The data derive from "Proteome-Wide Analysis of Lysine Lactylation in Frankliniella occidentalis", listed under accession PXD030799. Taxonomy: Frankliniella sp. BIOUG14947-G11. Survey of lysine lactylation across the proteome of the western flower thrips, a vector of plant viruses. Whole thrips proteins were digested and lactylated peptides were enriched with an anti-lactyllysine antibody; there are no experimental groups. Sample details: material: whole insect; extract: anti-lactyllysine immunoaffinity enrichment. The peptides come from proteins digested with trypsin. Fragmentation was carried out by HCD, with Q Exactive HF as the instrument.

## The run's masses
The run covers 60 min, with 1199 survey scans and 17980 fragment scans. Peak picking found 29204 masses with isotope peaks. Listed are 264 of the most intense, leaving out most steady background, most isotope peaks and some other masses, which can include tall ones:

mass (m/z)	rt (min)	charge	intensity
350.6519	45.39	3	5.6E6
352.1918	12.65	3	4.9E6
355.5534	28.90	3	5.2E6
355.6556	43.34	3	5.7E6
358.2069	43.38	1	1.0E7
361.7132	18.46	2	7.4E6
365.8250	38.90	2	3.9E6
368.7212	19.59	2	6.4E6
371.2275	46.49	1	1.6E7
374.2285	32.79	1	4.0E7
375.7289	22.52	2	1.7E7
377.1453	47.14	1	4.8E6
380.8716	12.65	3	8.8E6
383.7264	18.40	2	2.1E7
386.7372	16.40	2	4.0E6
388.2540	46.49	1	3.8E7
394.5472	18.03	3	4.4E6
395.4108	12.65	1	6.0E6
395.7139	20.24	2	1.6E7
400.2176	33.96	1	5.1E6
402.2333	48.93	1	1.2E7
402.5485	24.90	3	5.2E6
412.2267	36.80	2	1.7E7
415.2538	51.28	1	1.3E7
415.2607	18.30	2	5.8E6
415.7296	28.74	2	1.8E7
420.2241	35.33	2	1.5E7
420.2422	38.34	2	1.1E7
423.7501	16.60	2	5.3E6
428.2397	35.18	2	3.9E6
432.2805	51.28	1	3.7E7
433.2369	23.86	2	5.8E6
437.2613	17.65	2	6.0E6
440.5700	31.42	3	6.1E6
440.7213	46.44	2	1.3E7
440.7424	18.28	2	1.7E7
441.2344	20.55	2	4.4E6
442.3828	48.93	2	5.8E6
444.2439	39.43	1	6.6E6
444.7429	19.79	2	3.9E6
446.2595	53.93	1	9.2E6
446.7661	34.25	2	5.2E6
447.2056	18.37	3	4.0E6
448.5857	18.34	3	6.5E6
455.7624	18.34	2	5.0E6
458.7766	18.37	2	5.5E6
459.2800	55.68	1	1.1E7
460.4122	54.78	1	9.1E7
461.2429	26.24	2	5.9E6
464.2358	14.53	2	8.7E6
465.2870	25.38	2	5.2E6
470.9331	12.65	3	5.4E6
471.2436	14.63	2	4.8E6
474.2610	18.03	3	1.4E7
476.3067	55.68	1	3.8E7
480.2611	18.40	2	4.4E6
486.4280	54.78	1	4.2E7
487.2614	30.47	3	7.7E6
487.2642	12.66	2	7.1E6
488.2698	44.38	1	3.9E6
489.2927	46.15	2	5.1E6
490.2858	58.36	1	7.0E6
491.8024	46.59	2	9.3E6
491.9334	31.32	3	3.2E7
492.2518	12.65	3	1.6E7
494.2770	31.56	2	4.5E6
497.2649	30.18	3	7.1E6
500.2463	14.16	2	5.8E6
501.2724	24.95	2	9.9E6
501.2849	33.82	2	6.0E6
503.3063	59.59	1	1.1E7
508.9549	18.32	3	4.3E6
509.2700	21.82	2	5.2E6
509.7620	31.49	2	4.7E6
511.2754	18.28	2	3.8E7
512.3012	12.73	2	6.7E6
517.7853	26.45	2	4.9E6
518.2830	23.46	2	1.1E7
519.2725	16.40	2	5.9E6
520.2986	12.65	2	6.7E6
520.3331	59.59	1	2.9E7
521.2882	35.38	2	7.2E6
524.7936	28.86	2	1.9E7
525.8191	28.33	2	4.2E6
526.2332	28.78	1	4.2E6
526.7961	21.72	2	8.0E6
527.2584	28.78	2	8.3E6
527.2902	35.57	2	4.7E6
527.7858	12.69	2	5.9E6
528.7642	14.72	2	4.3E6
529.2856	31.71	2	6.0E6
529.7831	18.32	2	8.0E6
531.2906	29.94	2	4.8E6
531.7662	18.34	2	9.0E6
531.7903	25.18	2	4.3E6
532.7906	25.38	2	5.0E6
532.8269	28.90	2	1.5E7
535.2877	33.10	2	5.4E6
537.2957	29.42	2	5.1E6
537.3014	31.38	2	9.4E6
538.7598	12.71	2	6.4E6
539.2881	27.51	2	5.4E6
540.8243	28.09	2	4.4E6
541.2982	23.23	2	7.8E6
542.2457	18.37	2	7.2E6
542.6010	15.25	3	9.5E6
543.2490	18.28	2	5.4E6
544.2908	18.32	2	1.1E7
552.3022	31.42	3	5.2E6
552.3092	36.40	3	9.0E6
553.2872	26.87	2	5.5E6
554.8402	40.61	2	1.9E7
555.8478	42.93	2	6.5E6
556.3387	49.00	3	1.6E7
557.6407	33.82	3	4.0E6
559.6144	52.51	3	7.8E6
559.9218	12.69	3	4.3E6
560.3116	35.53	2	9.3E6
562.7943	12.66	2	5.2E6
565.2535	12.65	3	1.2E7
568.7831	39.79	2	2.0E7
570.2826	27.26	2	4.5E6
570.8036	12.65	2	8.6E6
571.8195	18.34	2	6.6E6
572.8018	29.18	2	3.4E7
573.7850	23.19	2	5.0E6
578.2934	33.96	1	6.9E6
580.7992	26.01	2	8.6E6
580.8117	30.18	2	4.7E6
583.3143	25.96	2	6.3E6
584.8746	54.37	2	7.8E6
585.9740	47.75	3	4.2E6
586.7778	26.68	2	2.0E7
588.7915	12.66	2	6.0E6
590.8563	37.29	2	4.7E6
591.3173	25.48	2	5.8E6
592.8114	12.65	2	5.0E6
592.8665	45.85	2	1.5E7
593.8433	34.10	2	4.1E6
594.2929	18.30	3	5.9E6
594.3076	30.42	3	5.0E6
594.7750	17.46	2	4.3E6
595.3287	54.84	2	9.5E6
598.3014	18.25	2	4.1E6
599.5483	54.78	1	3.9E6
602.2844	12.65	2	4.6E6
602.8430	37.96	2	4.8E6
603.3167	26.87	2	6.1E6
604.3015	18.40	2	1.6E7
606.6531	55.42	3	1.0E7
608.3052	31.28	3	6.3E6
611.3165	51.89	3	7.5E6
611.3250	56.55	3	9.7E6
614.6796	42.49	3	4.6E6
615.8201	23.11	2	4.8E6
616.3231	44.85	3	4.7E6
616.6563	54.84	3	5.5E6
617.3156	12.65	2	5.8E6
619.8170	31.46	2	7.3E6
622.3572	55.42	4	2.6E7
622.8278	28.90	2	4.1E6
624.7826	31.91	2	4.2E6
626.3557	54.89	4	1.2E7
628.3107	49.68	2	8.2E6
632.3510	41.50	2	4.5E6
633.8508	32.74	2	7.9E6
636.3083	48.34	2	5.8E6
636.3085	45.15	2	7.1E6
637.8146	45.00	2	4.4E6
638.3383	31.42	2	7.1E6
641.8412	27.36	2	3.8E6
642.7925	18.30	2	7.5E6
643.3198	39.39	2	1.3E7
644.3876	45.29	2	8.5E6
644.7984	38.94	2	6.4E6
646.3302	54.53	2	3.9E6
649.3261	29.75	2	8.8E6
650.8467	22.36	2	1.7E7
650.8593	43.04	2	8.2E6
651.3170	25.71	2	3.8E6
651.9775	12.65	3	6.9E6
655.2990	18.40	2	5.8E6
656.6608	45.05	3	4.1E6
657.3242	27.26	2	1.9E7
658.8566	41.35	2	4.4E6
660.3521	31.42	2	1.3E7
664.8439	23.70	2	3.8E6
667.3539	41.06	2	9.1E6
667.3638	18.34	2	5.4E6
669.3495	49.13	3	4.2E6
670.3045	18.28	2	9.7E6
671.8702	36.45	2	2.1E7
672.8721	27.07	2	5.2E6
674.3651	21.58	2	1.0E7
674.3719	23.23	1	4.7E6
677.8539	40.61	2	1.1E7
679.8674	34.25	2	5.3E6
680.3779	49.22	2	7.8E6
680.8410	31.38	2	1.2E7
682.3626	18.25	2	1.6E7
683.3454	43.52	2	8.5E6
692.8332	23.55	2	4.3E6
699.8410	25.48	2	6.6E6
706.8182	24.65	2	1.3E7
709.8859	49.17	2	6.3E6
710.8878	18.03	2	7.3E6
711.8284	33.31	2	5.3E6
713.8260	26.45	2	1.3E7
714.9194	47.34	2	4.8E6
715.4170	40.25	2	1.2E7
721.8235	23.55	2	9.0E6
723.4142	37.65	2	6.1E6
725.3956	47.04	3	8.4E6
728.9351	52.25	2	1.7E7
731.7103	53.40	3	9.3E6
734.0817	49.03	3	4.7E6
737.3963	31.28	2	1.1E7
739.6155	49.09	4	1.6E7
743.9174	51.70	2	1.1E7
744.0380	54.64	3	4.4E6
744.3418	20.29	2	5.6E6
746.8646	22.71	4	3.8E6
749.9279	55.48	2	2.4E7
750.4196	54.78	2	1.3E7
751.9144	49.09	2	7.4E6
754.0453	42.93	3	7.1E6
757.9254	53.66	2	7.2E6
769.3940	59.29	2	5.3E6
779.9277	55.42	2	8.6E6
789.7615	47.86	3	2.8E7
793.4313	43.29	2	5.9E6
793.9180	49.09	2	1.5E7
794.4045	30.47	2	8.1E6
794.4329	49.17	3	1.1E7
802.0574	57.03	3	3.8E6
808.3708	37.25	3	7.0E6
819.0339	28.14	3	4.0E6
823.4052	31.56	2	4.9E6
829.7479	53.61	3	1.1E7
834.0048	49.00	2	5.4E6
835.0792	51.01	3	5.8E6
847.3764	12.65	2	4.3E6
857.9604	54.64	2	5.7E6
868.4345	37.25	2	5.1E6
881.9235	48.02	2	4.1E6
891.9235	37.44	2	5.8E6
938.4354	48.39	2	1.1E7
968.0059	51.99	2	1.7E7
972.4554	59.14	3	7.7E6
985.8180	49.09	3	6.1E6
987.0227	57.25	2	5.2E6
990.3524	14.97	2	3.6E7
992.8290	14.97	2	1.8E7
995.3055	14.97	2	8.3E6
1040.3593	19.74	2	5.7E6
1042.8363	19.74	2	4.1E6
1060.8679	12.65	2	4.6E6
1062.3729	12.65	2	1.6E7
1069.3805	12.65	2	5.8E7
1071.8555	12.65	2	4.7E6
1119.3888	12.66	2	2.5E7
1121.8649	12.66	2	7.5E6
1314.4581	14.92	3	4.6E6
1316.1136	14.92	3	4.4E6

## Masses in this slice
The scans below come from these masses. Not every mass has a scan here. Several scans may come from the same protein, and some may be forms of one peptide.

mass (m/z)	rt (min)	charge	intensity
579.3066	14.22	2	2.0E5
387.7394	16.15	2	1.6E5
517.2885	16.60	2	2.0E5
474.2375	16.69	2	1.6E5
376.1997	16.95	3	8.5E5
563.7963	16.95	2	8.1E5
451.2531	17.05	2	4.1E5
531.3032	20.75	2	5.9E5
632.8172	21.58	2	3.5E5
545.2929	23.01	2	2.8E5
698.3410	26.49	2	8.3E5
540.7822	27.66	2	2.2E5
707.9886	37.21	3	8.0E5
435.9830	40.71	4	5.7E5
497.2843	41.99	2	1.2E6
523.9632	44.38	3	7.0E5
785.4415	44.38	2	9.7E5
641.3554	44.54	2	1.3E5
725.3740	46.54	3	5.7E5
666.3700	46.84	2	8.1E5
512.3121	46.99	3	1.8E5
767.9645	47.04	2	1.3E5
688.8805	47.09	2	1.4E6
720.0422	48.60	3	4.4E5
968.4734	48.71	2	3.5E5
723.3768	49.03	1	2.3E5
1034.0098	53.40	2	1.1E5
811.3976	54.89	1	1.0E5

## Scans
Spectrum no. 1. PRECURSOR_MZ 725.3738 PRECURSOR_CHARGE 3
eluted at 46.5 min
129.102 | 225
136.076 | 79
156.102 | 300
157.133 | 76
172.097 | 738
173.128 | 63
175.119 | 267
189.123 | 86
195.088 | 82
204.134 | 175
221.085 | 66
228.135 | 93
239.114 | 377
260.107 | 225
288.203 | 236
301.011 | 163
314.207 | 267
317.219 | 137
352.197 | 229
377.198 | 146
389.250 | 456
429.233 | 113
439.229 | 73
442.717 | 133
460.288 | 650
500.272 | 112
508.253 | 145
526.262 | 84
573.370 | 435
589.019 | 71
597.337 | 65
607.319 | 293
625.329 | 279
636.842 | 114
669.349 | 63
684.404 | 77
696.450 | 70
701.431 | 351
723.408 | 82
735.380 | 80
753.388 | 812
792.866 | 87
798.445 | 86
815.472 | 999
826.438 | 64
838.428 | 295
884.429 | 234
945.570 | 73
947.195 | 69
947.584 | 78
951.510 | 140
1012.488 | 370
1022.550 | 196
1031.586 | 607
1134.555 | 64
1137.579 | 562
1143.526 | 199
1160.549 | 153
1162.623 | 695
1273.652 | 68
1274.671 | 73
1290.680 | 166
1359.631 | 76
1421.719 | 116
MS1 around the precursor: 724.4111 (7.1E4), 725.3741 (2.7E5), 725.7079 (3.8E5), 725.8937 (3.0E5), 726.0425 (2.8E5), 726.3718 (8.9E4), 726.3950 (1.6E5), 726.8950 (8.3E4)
Peptide: THISSVQMQM(+15.99)K(+72.02)NQLATLR
Probability correct: 90%
Fragment assignments:
  175.12 y1
  288.20 y2
  389.25 y3
  460.29 y4
  573.37 y5
  701.43 y6
  815.47 y7
  1162.62 y9
  1290.68 y10
  1421.72 y11
  239.11 b2
  352.20 b3
  439.23 b4
  526.26 b5
  625.33 b6
  753.39 b7
  377.20 b7++
  884.43 b8
  442.72 b8++
  1012.49 b9
  1359.63 b11
  684.40 y6-NH3
  798.45 y7-NH3
  1273.65 y10-NH3
  636.84 y10-H2O++
  508.25 b5-H2O
  607.32 b6-H2O
  735.38 b7-H2O
  792.87 b13-NH3++
  597.34 a6
  228.14 int. VQ
  260.11 int. QM

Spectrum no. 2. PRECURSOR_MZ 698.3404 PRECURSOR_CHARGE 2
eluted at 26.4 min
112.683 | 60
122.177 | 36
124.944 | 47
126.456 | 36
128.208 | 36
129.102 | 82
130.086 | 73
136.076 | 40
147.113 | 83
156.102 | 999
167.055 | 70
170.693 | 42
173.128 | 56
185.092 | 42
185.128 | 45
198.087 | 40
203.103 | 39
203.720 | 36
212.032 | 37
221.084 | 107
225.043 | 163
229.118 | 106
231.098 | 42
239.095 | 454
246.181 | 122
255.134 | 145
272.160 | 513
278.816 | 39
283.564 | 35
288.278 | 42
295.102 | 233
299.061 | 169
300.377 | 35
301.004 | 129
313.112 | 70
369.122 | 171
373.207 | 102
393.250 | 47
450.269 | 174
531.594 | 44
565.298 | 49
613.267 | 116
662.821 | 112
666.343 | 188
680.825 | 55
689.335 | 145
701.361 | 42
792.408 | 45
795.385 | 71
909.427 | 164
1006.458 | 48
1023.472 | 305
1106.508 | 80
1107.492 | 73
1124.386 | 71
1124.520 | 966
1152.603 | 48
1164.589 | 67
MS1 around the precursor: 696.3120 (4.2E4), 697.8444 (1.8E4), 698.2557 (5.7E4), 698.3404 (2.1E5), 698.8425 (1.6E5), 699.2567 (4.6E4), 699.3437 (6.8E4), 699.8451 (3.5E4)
Peptide: AK(+72.02)TNNETDGFVK
Probability correct: 90%
Fragment assignments:
  147.11 y1
  246.18 y2
  393.25 y3
  450.27 y4
  565.30 y5
  666.34 y6
  795.39 y7
  909.43 y8
  1023.47 y9
  1124.52 y10
  662.82 y11++
  272.16 b2
  373.21 b3
  129.10 y1-H2O
  130.09 y1-NH3
  1106.51 y10-H2O
  1107.49 y10-NH3
  255.13 b2-NH3
  689.34 precursor-H2O++
  203.10 int. ET-CO
  231.10 int. ET

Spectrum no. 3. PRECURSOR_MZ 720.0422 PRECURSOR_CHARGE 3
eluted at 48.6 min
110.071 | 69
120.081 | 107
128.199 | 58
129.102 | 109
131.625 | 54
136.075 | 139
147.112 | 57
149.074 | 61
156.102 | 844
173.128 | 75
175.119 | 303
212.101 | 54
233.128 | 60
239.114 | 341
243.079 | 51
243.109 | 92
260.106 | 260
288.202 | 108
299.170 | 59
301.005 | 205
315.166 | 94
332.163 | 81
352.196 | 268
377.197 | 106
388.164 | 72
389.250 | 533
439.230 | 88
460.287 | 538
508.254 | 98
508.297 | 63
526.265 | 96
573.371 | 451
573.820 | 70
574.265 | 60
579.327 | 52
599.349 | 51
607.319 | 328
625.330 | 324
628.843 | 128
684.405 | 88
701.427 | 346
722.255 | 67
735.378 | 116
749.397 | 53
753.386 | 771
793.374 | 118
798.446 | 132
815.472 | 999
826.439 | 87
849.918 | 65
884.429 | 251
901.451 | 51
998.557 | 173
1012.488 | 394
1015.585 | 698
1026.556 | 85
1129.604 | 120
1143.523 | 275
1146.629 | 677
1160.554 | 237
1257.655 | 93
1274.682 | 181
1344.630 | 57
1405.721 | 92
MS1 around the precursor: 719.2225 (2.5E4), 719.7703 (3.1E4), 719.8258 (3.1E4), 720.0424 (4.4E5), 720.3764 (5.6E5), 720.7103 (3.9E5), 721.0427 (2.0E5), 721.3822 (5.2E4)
Relative to scan 1, the neutral mass is about 15.99 Da lighter. Recurring here: that scan's b9, y1, y2, y3, y4, y5, y6 and y7. Moved by the same mass: scan 1's y9 to 1146.63, y10 to 1274.68, y11 to 1405.72.
Peptide: THISSVQMQMK(+72.02)NQLATLR
Probability correct: 90%
Fragment assignments:
  175.12 y1
  288.20 y2
  389.25 y3
  460.29 y4
  573.37 y5
  701.43 y6
  815.47 y7
  1015.59 y8
  508.30 y8++
  1146.63 y9
  573.82 y9++
  1274.68 y10
  1405.72 y11
  239.11 b2
  352.20 b3
  439.23 b4
  526.27 b5
  625.33 b6
  753.39 b7
  377.20 b7++
  884.43 b8
  1012.49 b9
  1143.52 b10
  793.37 b13++
  849.92 b14++
  684.41 y6-NH3
  798.45 y7-NH3
  998.56 y8-NH3
  1129.60 y9-NH3
  1257.66 y10-NH3
  628.84 y10-H2O++
  508.25 b5-H2O
  607.32 b6-H2O
  735.38 b7-H2O
  243.11 int. NQ
  260.11 int. QM
  315.17 int. K(+72.02)N
  332.16 int. MK(+72.02)
  388.16 int. QMQ
  574.27 int. QMK(+72.02)N
  110.07 H immonium

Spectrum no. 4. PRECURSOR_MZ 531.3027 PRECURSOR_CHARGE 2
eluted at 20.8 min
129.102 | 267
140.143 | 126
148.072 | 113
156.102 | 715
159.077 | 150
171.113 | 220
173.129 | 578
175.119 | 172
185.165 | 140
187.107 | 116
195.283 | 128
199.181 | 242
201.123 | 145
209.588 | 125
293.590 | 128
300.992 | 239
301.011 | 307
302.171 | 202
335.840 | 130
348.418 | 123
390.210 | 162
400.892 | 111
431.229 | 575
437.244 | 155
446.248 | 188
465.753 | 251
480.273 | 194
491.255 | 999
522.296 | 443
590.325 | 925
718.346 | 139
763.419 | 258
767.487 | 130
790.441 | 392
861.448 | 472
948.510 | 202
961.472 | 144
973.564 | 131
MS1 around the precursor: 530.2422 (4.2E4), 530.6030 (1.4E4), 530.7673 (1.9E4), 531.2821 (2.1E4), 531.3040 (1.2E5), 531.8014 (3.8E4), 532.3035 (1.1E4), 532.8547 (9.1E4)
Peptide: LGTK(+72.02)VTGASR
Probability correct: 90%
Fragment assignments:
  175.12 y1
  390.21 y4
  491.26 y5
  590.33 y6
  790.44 y7
  446.25 y8++
  948.51 y9
  171.11 b2
  437.24 y8-H2O++
  465.75 y9-H2O++
  522.30 precursor-H2O++
  159.08 int. GT
  173.13 int. VT-CO
  201.12 int. VT
  302.17 int. TK(+72.02)

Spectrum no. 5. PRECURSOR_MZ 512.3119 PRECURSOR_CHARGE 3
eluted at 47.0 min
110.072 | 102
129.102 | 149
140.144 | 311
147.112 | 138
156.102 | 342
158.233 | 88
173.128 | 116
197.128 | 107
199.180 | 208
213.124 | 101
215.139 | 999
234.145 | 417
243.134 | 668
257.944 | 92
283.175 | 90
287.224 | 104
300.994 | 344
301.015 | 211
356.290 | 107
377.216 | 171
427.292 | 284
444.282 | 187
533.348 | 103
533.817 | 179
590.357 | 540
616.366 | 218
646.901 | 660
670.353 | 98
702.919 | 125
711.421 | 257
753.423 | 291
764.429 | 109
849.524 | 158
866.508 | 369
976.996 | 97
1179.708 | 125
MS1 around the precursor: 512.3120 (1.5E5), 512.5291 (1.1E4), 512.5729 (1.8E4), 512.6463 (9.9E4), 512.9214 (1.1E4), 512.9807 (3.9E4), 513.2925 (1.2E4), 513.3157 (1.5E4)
Peptide: LEILK(+72.02)IHATPISK
Probability correct: 90%
Fragment assignments:
  147.11 y1
  234.15 y2
  444.28 y4
  616.37 y6
  753.42 y7
  377.22 y7++
  866.51 y8
  533.82 y9++
  1179.71 y10
  590.36 y10++
  646.90 y11++
  711.42 y12++
  243.13 b2
  129.10 y1-H2O
  215.14 a2
  427.29 int. ILK(+72.02)
  110.07 H immonium

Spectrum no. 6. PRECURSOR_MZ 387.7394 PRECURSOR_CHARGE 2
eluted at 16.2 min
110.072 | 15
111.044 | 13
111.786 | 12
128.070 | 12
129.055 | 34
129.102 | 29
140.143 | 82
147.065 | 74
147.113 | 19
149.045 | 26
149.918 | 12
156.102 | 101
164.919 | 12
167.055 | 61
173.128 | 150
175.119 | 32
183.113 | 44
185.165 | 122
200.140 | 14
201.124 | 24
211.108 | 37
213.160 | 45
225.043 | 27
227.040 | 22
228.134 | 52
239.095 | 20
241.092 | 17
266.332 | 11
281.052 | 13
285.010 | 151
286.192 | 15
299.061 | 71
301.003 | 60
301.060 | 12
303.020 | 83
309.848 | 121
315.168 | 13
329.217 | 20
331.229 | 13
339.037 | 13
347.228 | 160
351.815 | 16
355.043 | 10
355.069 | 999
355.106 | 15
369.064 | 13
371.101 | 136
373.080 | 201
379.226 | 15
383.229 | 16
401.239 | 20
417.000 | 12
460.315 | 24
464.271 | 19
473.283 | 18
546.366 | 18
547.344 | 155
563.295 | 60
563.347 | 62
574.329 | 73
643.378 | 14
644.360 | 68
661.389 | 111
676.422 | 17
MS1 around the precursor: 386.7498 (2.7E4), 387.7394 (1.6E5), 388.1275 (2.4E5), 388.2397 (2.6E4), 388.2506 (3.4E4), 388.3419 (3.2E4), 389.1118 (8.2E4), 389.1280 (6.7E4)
Peptide: VAGSLK(+72.02)K
Probability correct: 35%
Fragment assignments:
  147.11 y1
  347.23 y2
  460.32 y3
  547.34 y4
  228.13 b3
  315.17 b4
  129.10 y1-H2O
  329.22 y2-H2O
  200.14 a3
  379.23 precursor-NH3++

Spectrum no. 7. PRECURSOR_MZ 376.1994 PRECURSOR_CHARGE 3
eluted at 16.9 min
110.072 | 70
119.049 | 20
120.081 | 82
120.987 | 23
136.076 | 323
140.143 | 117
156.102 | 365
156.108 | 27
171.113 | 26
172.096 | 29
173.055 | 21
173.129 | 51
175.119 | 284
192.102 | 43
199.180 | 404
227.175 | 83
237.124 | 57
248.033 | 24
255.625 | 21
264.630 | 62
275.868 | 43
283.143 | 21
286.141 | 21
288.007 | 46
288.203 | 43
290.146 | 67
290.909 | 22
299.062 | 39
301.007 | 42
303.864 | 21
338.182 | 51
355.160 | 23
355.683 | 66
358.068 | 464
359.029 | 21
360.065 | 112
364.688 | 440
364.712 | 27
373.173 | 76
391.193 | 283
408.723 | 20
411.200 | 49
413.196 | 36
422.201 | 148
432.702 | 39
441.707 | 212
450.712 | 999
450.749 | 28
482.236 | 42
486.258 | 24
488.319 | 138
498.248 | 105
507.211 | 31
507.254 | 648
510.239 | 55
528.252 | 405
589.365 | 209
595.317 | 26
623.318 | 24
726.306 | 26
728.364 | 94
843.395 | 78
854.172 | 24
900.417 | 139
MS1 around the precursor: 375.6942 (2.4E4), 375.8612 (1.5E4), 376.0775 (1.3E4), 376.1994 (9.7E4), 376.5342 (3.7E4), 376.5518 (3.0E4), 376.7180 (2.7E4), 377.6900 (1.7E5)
Peptide: ILGDK(+72.02)HTDR
Probability correct: 90%
Fragment assignments:
  175.12 y1
  290.15 y2
  391.19 y3
  528.25 y4
  264.63 y4++
  728.36 y5
  364.69 y5++
  843.40 y6
  422.20 y6++
  900.42 y7
  450.71 y7++
  507.25 y8++
  227.18 b2
  510.24 y4-H2O
  255.63 y4-H2O++
  355.68 y5-H2O++
  413.20 y6-H2O++
  441.71 y7-H2O++
  498.25 y8-H2O++
  199.18 a2
  171.11 int. LG
  173.06 int. GD
  286.14 int. LGD
  338.18 int. K(+72.02)H
  373.17 int. GDK(+72.02)
  486.26 int. LGDK(+72.02)
  110.07 H immonium

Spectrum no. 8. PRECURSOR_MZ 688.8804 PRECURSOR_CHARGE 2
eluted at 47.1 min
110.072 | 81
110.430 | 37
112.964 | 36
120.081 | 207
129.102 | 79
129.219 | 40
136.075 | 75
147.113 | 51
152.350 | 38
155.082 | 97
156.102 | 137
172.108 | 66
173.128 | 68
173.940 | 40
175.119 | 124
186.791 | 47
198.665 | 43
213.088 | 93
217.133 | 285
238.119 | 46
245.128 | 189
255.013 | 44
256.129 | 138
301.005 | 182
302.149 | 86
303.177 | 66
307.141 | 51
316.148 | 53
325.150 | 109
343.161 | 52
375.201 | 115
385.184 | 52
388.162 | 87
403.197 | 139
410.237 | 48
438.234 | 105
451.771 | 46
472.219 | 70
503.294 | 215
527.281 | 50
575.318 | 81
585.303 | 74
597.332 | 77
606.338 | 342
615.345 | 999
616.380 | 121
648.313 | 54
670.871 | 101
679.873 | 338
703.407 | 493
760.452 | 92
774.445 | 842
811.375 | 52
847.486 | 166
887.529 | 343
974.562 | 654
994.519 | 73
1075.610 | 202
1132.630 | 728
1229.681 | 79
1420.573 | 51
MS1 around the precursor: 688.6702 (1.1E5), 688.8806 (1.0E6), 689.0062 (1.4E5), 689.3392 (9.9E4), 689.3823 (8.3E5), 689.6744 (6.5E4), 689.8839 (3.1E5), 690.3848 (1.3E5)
Peptide: FPGTSIASLK(+72.02)QR
Probability correct: 90%
Fragment assignments:
  175.12 y1
  303.18 y2
  503.29 y3
  616.38 y4
  703.41 y5
  774.45 y6
  887.53 y7
  974.56 y8
  1075.61 y9
  1132.63 y10
  1229.68 y11
  615.35 y11++
  245.13 b2
  302.15 b3
  403.20 b4
  606.34 y11-H2O++
  385.18 b4-H2O
  472.22 b5-H2O
  585.30 b6-H2O
  217.13 a2
  375.20 a4
  679.87 precursor-H2O++
  155.08 int. PG
  238.12 int. PGT-H2O
  256.13 int. PGT
  343.16 int. PGTS
  527.28 int. PGTSIA
  120.08 F immonium

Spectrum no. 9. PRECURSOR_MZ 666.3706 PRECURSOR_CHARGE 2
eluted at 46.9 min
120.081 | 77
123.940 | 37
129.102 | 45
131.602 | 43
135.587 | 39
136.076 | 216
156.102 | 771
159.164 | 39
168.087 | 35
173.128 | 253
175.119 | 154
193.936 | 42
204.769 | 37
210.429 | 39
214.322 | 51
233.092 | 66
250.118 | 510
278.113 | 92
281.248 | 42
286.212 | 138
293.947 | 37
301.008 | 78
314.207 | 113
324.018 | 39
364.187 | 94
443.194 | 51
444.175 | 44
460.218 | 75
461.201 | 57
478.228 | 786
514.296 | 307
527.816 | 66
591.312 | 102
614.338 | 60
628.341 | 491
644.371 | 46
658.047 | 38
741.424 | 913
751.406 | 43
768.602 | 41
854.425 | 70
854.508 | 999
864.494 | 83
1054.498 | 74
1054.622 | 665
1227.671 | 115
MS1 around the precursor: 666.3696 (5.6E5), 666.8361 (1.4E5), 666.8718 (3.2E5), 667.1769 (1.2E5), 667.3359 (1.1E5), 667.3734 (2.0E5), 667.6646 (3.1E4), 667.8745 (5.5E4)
Peptide: NYK(+72.02)IINPIER
Probability correct: 90%
Fragment assignments:
  175.12 y1
  514.30 y4
  628.34 y5
  741.42 y6
  854.51 y7
  1054.62 y8
  527.82 y8++
  278.11 b2
  478.23 b3
  591.31 b4
  460.22 b3-H2O
  461.20 b3-NH3
  250.12 a2
  286.21 int. K(+72.02)I-CO
  314.21 int. K(+72.02)I
  364.19 int. YK(+72.02)
  136.08 Y immonium

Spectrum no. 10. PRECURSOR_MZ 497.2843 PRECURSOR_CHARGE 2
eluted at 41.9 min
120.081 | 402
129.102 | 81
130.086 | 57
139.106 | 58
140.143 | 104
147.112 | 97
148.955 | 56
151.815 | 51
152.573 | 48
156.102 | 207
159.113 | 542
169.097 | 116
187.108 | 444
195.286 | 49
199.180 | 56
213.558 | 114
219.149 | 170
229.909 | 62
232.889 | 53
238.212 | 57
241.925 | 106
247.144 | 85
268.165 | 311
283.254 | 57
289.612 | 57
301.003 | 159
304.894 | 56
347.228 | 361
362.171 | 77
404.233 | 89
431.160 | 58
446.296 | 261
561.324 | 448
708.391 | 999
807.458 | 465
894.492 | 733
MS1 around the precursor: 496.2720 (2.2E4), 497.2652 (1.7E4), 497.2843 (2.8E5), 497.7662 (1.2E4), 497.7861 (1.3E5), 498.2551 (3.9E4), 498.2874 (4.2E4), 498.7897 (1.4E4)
Peptide: VSVFDVK(+72.02)K
Probability correct: 90%
Fragment assignments:
  147.11 y1
  347.23 y2
  446.30 y3
  561.32 y4
  708.39 y5
  807.46 y6
  404.23 y6++
  894.49 y7
  187.11 b2
  129.10 y1-H2O
  130.09 y1-NH3
  169.10 b2-H2O
  268.17 b3-H2O
  159.11 a2
  219.15 int. VF-CO
  247.14 int. VF
  362.17 int. VFD
  120.08 F immonium

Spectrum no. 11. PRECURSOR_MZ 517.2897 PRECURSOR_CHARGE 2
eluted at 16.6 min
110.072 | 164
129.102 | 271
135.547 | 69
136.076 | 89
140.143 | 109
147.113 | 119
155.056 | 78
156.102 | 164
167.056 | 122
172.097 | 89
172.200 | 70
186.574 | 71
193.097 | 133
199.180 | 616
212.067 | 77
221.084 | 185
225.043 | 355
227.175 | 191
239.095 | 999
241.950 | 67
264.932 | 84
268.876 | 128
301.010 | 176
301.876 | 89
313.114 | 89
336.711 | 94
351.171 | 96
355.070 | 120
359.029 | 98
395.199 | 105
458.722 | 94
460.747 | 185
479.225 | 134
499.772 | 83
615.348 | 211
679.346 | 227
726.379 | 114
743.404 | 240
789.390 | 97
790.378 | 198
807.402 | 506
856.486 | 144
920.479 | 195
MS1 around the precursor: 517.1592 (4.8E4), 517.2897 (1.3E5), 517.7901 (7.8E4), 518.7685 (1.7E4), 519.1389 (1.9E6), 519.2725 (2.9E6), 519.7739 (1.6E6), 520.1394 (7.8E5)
Peptide: ILQK(+72.02)QGM(+15.99)K
Probability correct: 90%
Fragment assignments:
  147.11 y1
  351.17 y3
  479.23 y4
  679.35 y5
  807.40 y6
  920.48 y7
  460.75 y7++
  227.18 b2
  129.10 y1-H2O
  615.35 y5-CH4SO
  743.40 y6-CH4SO
  790.38 y6-NH3
  856.49 y7-CH4SO
  199.18 a2

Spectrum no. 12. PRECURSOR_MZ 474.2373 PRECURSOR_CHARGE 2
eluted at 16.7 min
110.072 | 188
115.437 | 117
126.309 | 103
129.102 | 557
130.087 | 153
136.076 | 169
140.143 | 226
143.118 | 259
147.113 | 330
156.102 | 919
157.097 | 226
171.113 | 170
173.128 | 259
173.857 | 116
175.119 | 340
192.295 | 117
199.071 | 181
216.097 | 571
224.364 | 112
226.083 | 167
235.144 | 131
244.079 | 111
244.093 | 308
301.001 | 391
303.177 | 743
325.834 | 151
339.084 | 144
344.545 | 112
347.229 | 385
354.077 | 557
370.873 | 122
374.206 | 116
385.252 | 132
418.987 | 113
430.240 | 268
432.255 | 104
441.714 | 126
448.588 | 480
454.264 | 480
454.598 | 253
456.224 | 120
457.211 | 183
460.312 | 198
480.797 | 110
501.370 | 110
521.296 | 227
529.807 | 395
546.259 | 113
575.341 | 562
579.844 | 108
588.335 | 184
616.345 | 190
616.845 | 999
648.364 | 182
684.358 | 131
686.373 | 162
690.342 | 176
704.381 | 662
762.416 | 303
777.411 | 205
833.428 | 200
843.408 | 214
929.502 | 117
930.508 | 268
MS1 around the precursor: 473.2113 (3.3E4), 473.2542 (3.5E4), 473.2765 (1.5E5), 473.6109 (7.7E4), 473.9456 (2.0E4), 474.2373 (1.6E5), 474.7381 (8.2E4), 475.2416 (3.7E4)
Peptide: NEEDLK(+72.02)K
Probability correct: 90%
Fragment assignments:
  147.11 y1
  347.23 y2
  460.31 y3
  575.34 y4
  704.38 y5
  833.43 y6
  244.09 b2
  129.10 y1-H2O
  130.09 y1-NH3
  686.37 y5-H2O
  226.08 b2-H2O
  216.10 a2

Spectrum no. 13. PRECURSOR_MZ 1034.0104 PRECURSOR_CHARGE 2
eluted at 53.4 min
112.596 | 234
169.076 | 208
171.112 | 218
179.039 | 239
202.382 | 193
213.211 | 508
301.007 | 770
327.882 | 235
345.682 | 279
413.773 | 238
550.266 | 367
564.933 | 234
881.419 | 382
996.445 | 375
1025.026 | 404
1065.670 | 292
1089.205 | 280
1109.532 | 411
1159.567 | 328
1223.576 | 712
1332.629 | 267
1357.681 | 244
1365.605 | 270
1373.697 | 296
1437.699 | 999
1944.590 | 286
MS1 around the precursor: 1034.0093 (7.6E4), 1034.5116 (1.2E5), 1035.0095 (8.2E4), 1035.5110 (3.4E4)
Peptide: GIESSGVTLNLDK(+72.02)MM(+15.99)QQK
Probability correct: 40%
Fragment assignments:
  550.27 y4
  881.42 y6
  996.45 y7
  1109.53 y8
  1223.58 y9
  1437.70 y11
  171.11 b2
  1159.57 y9-CH4SO
  1373.70 y11-CH4SO

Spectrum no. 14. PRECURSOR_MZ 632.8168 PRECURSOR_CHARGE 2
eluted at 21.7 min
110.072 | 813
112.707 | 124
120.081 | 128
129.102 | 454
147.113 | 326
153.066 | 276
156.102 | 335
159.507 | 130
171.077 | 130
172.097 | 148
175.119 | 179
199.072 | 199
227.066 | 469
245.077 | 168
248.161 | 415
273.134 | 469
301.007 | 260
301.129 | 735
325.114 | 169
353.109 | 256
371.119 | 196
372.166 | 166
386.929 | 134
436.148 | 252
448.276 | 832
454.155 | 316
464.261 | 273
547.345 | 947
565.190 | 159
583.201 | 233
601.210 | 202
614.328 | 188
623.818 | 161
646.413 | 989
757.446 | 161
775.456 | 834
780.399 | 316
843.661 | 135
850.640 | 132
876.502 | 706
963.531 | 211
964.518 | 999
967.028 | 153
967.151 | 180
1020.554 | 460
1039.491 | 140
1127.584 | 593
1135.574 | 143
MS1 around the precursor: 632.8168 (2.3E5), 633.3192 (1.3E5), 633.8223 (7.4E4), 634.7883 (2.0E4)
Peptide: EDGSTEVVK(+72.02)TK
Probability correct: 90%
Fragment assignments:
  147.11 y1
  248.16 y2
  448.28 y3
  547.35 y4
  646.41 y5
  775.46 y6
  876.50 y7
  963.53 y8
  1020.55 y9
  1135.57 y10
  245.08 b2
  129.10 y1-H2O
  757.45 y6-H2O
  227.07 b2-H2O
  371.12 b4-H2O
  601.21 b6-H2O
  623.82 precursor-H2O++

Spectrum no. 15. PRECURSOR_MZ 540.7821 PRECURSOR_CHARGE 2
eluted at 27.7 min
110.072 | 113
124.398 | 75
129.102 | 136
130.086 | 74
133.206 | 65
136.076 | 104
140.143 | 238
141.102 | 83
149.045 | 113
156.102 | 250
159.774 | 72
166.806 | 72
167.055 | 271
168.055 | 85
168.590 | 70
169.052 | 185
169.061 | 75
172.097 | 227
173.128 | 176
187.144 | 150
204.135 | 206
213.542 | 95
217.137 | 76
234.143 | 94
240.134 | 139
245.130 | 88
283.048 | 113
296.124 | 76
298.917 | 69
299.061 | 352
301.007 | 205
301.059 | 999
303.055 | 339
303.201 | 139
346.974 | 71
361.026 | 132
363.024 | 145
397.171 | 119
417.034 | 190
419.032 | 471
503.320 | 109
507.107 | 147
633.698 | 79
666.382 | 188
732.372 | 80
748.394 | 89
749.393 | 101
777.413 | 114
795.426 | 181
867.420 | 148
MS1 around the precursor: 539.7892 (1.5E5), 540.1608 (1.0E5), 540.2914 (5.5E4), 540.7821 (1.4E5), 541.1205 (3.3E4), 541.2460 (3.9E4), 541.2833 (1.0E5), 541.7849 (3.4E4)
Peptide: EGVEYK(+72.02)VGK
Probability correct: 90%
Fragment assignments:
  204.14 y2
  303.20 y3
  503.32 y4
  666.38 y5
  795.43 y6
  129.10 y1-H2O
  130.09 y1-NH3
  777.41 y6-H2O
  169.06 b2-H2O
  397.17 b4-H2O
  136.08 Y immonium

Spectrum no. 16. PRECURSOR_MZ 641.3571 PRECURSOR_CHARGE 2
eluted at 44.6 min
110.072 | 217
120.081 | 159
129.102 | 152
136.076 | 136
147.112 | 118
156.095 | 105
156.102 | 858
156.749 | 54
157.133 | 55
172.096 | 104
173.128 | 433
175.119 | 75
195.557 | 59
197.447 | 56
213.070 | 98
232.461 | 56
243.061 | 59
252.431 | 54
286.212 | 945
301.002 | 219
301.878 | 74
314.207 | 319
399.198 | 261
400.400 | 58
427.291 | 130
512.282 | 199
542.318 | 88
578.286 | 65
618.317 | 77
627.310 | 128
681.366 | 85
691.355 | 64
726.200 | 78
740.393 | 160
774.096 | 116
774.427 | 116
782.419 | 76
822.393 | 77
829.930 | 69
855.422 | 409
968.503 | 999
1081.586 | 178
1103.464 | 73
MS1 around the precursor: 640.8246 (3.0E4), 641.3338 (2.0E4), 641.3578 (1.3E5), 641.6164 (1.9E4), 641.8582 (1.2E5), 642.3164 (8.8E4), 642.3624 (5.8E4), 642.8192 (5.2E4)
Peptide: K(+72.02)LLDLDIHDK
Probability correct: 90%
Fragment assignments:
  147.11 y1
  399.20 y3
  512.28 y4
  627.31 y5
  740.39 y6
  855.42 y7
  968.50 y8
  1081.59 y9
  314.21 b2
  427.29 b3
  542.32 b4
  129.10 y1-H2O
  173.13 a1
  286.21 a2
  110.07 H immonium

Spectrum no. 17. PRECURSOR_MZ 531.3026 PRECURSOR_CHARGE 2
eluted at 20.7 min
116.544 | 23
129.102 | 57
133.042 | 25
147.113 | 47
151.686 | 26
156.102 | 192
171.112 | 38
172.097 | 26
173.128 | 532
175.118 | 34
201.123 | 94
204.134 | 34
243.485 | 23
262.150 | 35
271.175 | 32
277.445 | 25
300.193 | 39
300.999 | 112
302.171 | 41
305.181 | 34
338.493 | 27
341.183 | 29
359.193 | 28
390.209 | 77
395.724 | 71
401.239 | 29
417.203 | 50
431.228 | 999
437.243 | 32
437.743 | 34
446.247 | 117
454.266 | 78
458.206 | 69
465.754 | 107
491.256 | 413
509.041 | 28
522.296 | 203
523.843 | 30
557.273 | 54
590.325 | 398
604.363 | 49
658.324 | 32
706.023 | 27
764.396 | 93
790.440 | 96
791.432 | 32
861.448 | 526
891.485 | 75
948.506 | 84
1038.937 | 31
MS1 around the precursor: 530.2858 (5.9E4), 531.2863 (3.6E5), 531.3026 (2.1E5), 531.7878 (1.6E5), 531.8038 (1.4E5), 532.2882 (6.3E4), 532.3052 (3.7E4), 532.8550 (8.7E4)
Same precursor as scan 4 and at about the same time. The peaks in common include that scan's b2, y1, y4, y5, y6, y7, y8++ and y9.
Peptide: LGTK(+72.02)VTGASR
Probability correct: 90%
Fragment assignments:
  175.12 y1
  262.15 y2
  390.21 y4
  491.26 y5
  590.33 y6
  790.44 y7
  395.72 y7++
  891.49 y8
  446.25 y8++
  948.51 y9
  171.11 b2
  437.24 y8-H2O++
  465.75 y9-H2O++
  454.27 b4-H2O
  522.30 precursor-H2O++
  341.18 int. GTK(+72.02)-H2O
  359.19 int. GTK(+72.02)
  401.24 int. TK(+72.02)V
  437.74 y8-H2O++ M+1

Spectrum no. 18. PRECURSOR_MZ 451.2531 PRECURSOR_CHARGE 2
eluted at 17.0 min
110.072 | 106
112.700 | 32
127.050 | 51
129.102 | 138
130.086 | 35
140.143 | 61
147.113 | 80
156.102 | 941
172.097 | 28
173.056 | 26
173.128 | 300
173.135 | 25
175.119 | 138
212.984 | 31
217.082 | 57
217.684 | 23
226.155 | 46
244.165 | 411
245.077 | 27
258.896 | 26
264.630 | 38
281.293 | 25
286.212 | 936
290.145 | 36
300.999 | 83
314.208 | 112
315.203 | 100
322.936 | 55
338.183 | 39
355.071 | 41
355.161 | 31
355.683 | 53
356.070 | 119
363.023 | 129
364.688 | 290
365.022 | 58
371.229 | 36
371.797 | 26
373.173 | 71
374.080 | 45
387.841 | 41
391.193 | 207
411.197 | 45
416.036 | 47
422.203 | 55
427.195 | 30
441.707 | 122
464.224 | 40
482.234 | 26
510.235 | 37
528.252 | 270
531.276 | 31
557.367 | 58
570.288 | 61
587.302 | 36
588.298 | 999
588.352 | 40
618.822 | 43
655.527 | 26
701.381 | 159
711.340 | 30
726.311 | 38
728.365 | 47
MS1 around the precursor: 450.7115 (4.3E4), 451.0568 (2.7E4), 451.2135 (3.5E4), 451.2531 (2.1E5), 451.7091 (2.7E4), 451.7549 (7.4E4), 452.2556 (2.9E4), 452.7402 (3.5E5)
Peptide: K(+72.02)IGTDAPK
Probability correct: 90%
Fragment assignments:
  147.11 y1
  244.17 y2
  315.20 y3
  531.28 y5
  588.30 y6
  701.38 y7
  314.21 b2
  371.23 b3
  587.30 b5
  129.10 y1-H2O
  130.09 y1-NH3
  226.16 y2-H2O
  173.13 a1
  286.21 a2
  217.08 int. TD

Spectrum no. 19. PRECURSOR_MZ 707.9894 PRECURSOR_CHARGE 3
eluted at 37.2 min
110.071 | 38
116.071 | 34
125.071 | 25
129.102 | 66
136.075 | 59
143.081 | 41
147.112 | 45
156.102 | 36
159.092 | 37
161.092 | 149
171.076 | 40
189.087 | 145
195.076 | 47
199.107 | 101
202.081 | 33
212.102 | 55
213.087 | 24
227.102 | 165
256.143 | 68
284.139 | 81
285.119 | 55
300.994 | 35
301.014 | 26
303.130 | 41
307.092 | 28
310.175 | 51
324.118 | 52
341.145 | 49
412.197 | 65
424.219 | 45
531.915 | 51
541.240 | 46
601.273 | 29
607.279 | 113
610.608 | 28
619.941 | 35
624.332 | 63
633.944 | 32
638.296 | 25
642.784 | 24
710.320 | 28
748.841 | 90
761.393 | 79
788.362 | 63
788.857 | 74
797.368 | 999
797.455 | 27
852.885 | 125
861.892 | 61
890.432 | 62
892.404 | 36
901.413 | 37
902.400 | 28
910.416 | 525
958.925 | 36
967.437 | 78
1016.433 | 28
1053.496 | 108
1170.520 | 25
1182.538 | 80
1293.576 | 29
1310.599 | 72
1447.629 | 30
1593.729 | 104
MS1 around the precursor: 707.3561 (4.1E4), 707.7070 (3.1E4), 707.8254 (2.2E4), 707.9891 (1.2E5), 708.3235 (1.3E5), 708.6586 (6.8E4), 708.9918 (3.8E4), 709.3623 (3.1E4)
Peptide: TSNPEPWQEYEHK(+72.02)NYK
Probability correct: 90%
Fragment assignments:
  147.11 y1
  310.18 y2
  424.22 y3
  624.33 y4
  761.39 y5
  890.43 y6
  1053.50 y7
  1182.54 y8
  1310.60 y9
  748.84 y10++
  1593.73 y11
  797.37 y11++
  861.89 y12++
  910.42 y13++
  607.28 y13+++
  967.44 y14++
  189.09 b2
  303.13 b3
  129.10 y1-H2O
  1293.58 y9-NH3
  788.36 y11-H2O++
  788.86 y11-NH3++
  852.89 y12-H2O++
  901.41 y13-H2O++
  958.93 y14-NH3++
  171.08 b2-H2O
  285.12 b3-H2O
  161.09 a2
  199.11 int. PE-CO
  202.08 int. SN
  212.10 int. NP
  227.10 int. PE
  256.14 int. PW-CO
  284.14 int. PW
  341.15 int. NPE
  412.20 int. PWQ
  541.24 int. EPWQ
  638.30 int. PEPWQ
  110.07 H immonium
  136.08 Y immonium
  159.09 W immonium

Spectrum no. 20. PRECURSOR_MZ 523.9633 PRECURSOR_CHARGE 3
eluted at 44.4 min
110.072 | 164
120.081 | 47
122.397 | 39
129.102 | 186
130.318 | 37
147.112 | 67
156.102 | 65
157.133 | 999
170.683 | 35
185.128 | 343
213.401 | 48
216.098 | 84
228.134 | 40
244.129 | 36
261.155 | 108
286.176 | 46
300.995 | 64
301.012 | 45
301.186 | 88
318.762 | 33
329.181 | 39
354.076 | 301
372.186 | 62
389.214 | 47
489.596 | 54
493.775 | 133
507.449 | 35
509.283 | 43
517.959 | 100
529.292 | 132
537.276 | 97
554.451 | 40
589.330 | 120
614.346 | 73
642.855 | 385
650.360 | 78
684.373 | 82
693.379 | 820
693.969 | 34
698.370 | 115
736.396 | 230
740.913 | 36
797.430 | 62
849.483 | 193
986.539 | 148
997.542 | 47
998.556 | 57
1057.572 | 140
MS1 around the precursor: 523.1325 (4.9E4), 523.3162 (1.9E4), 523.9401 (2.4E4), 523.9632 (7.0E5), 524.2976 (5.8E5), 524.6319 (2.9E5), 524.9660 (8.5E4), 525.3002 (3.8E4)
Peptide: ALTGGIAHLFK(+72.02)QNK
Probability correct: 90%
Fragment assignments:
  147.11 y1
  261.16 y2
  389.21 y3
  589.33 y4
  736.40 y5
  849.48 y6
  986.54 y7
  493.78 y7++
  1057.57 y8
  529.29 y8++
  614.35 y10++
  642.86 y11++
  693.38 y12++
  185.13 b2
  286.18 b3
  129.10 y1-H2O
  244.13 y2-NH3
  372.19 y3-NH3
  684.37 y12-H2O++
  740.91 y13-H2O++
  157.13 a2
  517.96 precursor-H2O+++
  216.10 int. TGG
  228.13 int. GGI
  301.19 int. K(+72.02)Q-CO
  329.18 int. K(+72.02)Q
  110.07 H immonium
  120.08 F immonium

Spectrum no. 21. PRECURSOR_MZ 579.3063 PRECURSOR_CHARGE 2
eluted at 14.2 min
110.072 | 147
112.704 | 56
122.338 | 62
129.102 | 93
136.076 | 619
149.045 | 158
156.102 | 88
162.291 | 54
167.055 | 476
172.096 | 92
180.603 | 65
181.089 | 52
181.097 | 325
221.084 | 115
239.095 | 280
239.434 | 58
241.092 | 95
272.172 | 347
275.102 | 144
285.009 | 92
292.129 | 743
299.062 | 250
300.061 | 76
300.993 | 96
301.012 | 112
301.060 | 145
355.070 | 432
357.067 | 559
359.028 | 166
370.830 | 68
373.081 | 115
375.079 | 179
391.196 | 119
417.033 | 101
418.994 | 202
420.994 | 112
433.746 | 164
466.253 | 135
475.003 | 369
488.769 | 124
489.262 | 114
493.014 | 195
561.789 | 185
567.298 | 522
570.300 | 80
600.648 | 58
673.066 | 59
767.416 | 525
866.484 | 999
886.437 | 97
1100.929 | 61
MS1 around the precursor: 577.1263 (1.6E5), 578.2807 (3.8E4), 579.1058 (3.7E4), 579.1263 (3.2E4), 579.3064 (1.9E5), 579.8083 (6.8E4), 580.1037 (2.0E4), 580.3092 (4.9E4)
Peptide: YQVK(+72.02)TGHPR
Probability correct: 90%
Fragment assignments:
  272.17 y2
  466.25 y4
  567.30 y5
  767.42 y6
  866.48 y7
  433.75 y7++
  292.13 b2
  391.20 b3
  886.44 b7
  488.77 y8-H2O++
  489.26 y8-NH3++
  275.10 b2-NH3
  570.30 precursor-H2O++
  110.07 H immonium
  136.08 Y immonium

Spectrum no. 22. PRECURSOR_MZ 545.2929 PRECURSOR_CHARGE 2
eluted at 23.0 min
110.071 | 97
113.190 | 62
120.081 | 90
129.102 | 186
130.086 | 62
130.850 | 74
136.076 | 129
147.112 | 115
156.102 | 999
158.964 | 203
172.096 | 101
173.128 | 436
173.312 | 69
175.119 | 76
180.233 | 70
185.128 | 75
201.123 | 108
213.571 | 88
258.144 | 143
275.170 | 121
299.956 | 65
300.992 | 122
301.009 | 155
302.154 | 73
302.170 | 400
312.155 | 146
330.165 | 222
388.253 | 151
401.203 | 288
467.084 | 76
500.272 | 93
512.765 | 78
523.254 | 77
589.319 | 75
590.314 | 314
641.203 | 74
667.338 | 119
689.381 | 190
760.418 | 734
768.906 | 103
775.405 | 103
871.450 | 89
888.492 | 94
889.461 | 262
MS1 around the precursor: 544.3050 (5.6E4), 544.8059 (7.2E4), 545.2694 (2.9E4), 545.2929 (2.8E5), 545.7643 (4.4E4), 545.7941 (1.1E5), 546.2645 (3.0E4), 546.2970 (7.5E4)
Peptide: K(+72.02)EAVSDLQK
Probability correct: 90%
Fragment assignments:
  147.11 y1
  275.17 y2
  388.25 y3
  590.31 y5
  689.38 y6
  760.42 y7
  889.46 y8
  330.17 b2
  401.20 b3
  500.27 b4
  129.10 y1-H2O
  130.09 y1-NH3
  258.14 y2-NH3
  871.45 y8-H2O
  312.16 b2-H2O
  173.13 a1
  302.17 a2

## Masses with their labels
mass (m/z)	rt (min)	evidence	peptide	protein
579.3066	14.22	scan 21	YQVK(+72.02)TGHPR	Glutamate decarboxylase isoform X1 (A0A9C6U5N5)
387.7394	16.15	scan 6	VAGSLK(+72.02)K (only a guess)	Charged multivesicular body protein 3 (A0A6J1SZE6), if the peptide is right
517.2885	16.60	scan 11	ILQK(+72.02)QGM(+15.99)K	Dihydrolipoyl dehydrogenase (A0A9C6WWR8)
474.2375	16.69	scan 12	NEEDLK(+72.02)K	Dihydrolipoyl dehydrogenase (A0A9C6WWR8)
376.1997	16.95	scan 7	ILGDK(+72.02)HTDR	Dihydrolipoyl dehydrogenase (A0A9C6WWR8)
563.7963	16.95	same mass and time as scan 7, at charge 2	ILGDK(+72.02)HTDR	Dihydrolipoyl dehydrogenase (A0A9C6WWR8)
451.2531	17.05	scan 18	K(+72.02)IGTDAPK	Cytochrome c oxidase subunit NDUFA4 (A0A6J1SCH5)
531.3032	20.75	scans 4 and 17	LGTK(+72.02)VTGASR	Dihydrolipoyl dehydrogenase (A0A9C6WWR8)
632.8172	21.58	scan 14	EDGSTEVVK(+72.02)TK	Dihydrolipoyl dehydrogenase (A0A9C6WWR8)
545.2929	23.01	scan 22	K(+72.02)EAVSDLQK	3-hydroxyisobutyrate dehydrogenase, mitochondrial (A0A6J1RZH3)
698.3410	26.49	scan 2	AK(+72.02)TNNETDGFVK	Dihydrolipoyl dehydrogenase (A0A9C6WWR8)
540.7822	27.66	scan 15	EGVEYK(+72.02)VGK	Dihydrolipoyl dehydrogenase (A0A9C6WWR8)
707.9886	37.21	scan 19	TSNPEPWQEYEHK(+72.02)NYK	Cytochrome c oxidase subunit NDUFA4 (A0A6J1SCH5)
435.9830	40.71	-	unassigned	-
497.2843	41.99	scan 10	VSVFDVK(+72.02)K	3-hydroxyisobutyrate dehydrogenase, mitochondrial (A0A6J1RZH3)
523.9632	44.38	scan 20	ALTGGIAHLFK(+72.02)QNK	Dihydrolipoyl dehydrogenase (A0A9C6WWR8)
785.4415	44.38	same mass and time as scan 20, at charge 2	ALTGGIAHLFK(+72.02)QNK	Dihydrolipoyl dehydrogenase (A0A9C6WWR8)
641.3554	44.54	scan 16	K(+72.02)LLDLDIHDK	Glutamate decarboxylase isoform X1 (A0A9C6U5N5)
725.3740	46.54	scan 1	THISSVQMQM(+15.99)K(+72.02)NQLATLR	Charged multivesicular body protein 3 (A0A6J1SZE6)
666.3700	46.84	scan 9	NYK(+72.02)IINPIER	Cytochrome c oxidase subunit NDUFA4 (A0A6J1SCH5)
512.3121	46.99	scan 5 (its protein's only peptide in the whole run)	LEILK(+72.02)IHATPISK	26S proteasome regulatory subunit 10B (A0A6J1RSG7) (rests on one peptide)
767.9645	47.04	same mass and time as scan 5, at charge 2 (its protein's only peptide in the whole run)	LEILK(+72.02)IHATPISK	26S proteasome regulatory subunit 10B (A0A6J1RSG7) (rests on one peptide)
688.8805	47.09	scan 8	FPGTSIASLK(+72.02)QR	Cytochrome c oxidase subunit NDUFA4 (A0A6J1SCH5)
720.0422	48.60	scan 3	THISSVQMQMK(+72.02)NQLATLR	Charged multivesicular body protein 3 (A0A6J1SZE6)
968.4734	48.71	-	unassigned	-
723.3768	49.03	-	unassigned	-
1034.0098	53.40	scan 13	GIESSGVTLNLDK(+72.02)MM(+15.99)QQK (only a guess)	Dihydrolipoyl dehydrogenase (A0A9C6WWR8), if the peptide is right
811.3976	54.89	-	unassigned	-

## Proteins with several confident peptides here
- Scans 2, 4, 7, 11, 12, 14, 15, 17 and 20: 8 peptides of Dihydrolipoyl dehydrogenase (LOC113213499, A0A9C6WWR8, Frankliniella occidentalis). These scans cover residues 132-145, 166-176, 263-270, 273-282, 404-419 and 428-448 of its 508 residues. Scan 13 may belong here too.
- Scans 8, 9, 18 and 19: 4 peptides of Cytochrome c oxidase subunit NDUFA4 (LOC113206739, A0A6J1SCH5, Frankliniella occidentalis). These scans cover residues 4-15 and 51-81 of its 82 residues.
- Scans 10 and 22: 2 peptides of 3-hydroxyisobutyrate dehydrogenase, mitochondrial (LOC113203337, A0A6J1RZH3, Frankliniella occidentalis). These scans cover residues 62-77 of its 333 residues.
- Scans 16 and 21: 2 peptides of Glutamate decarboxylase isoform X1 (LOC113212929, A0A9C6U5N5, Frankliniella occidentalis). These scans cover residues 108-117 and 134-142 of its 551 residues.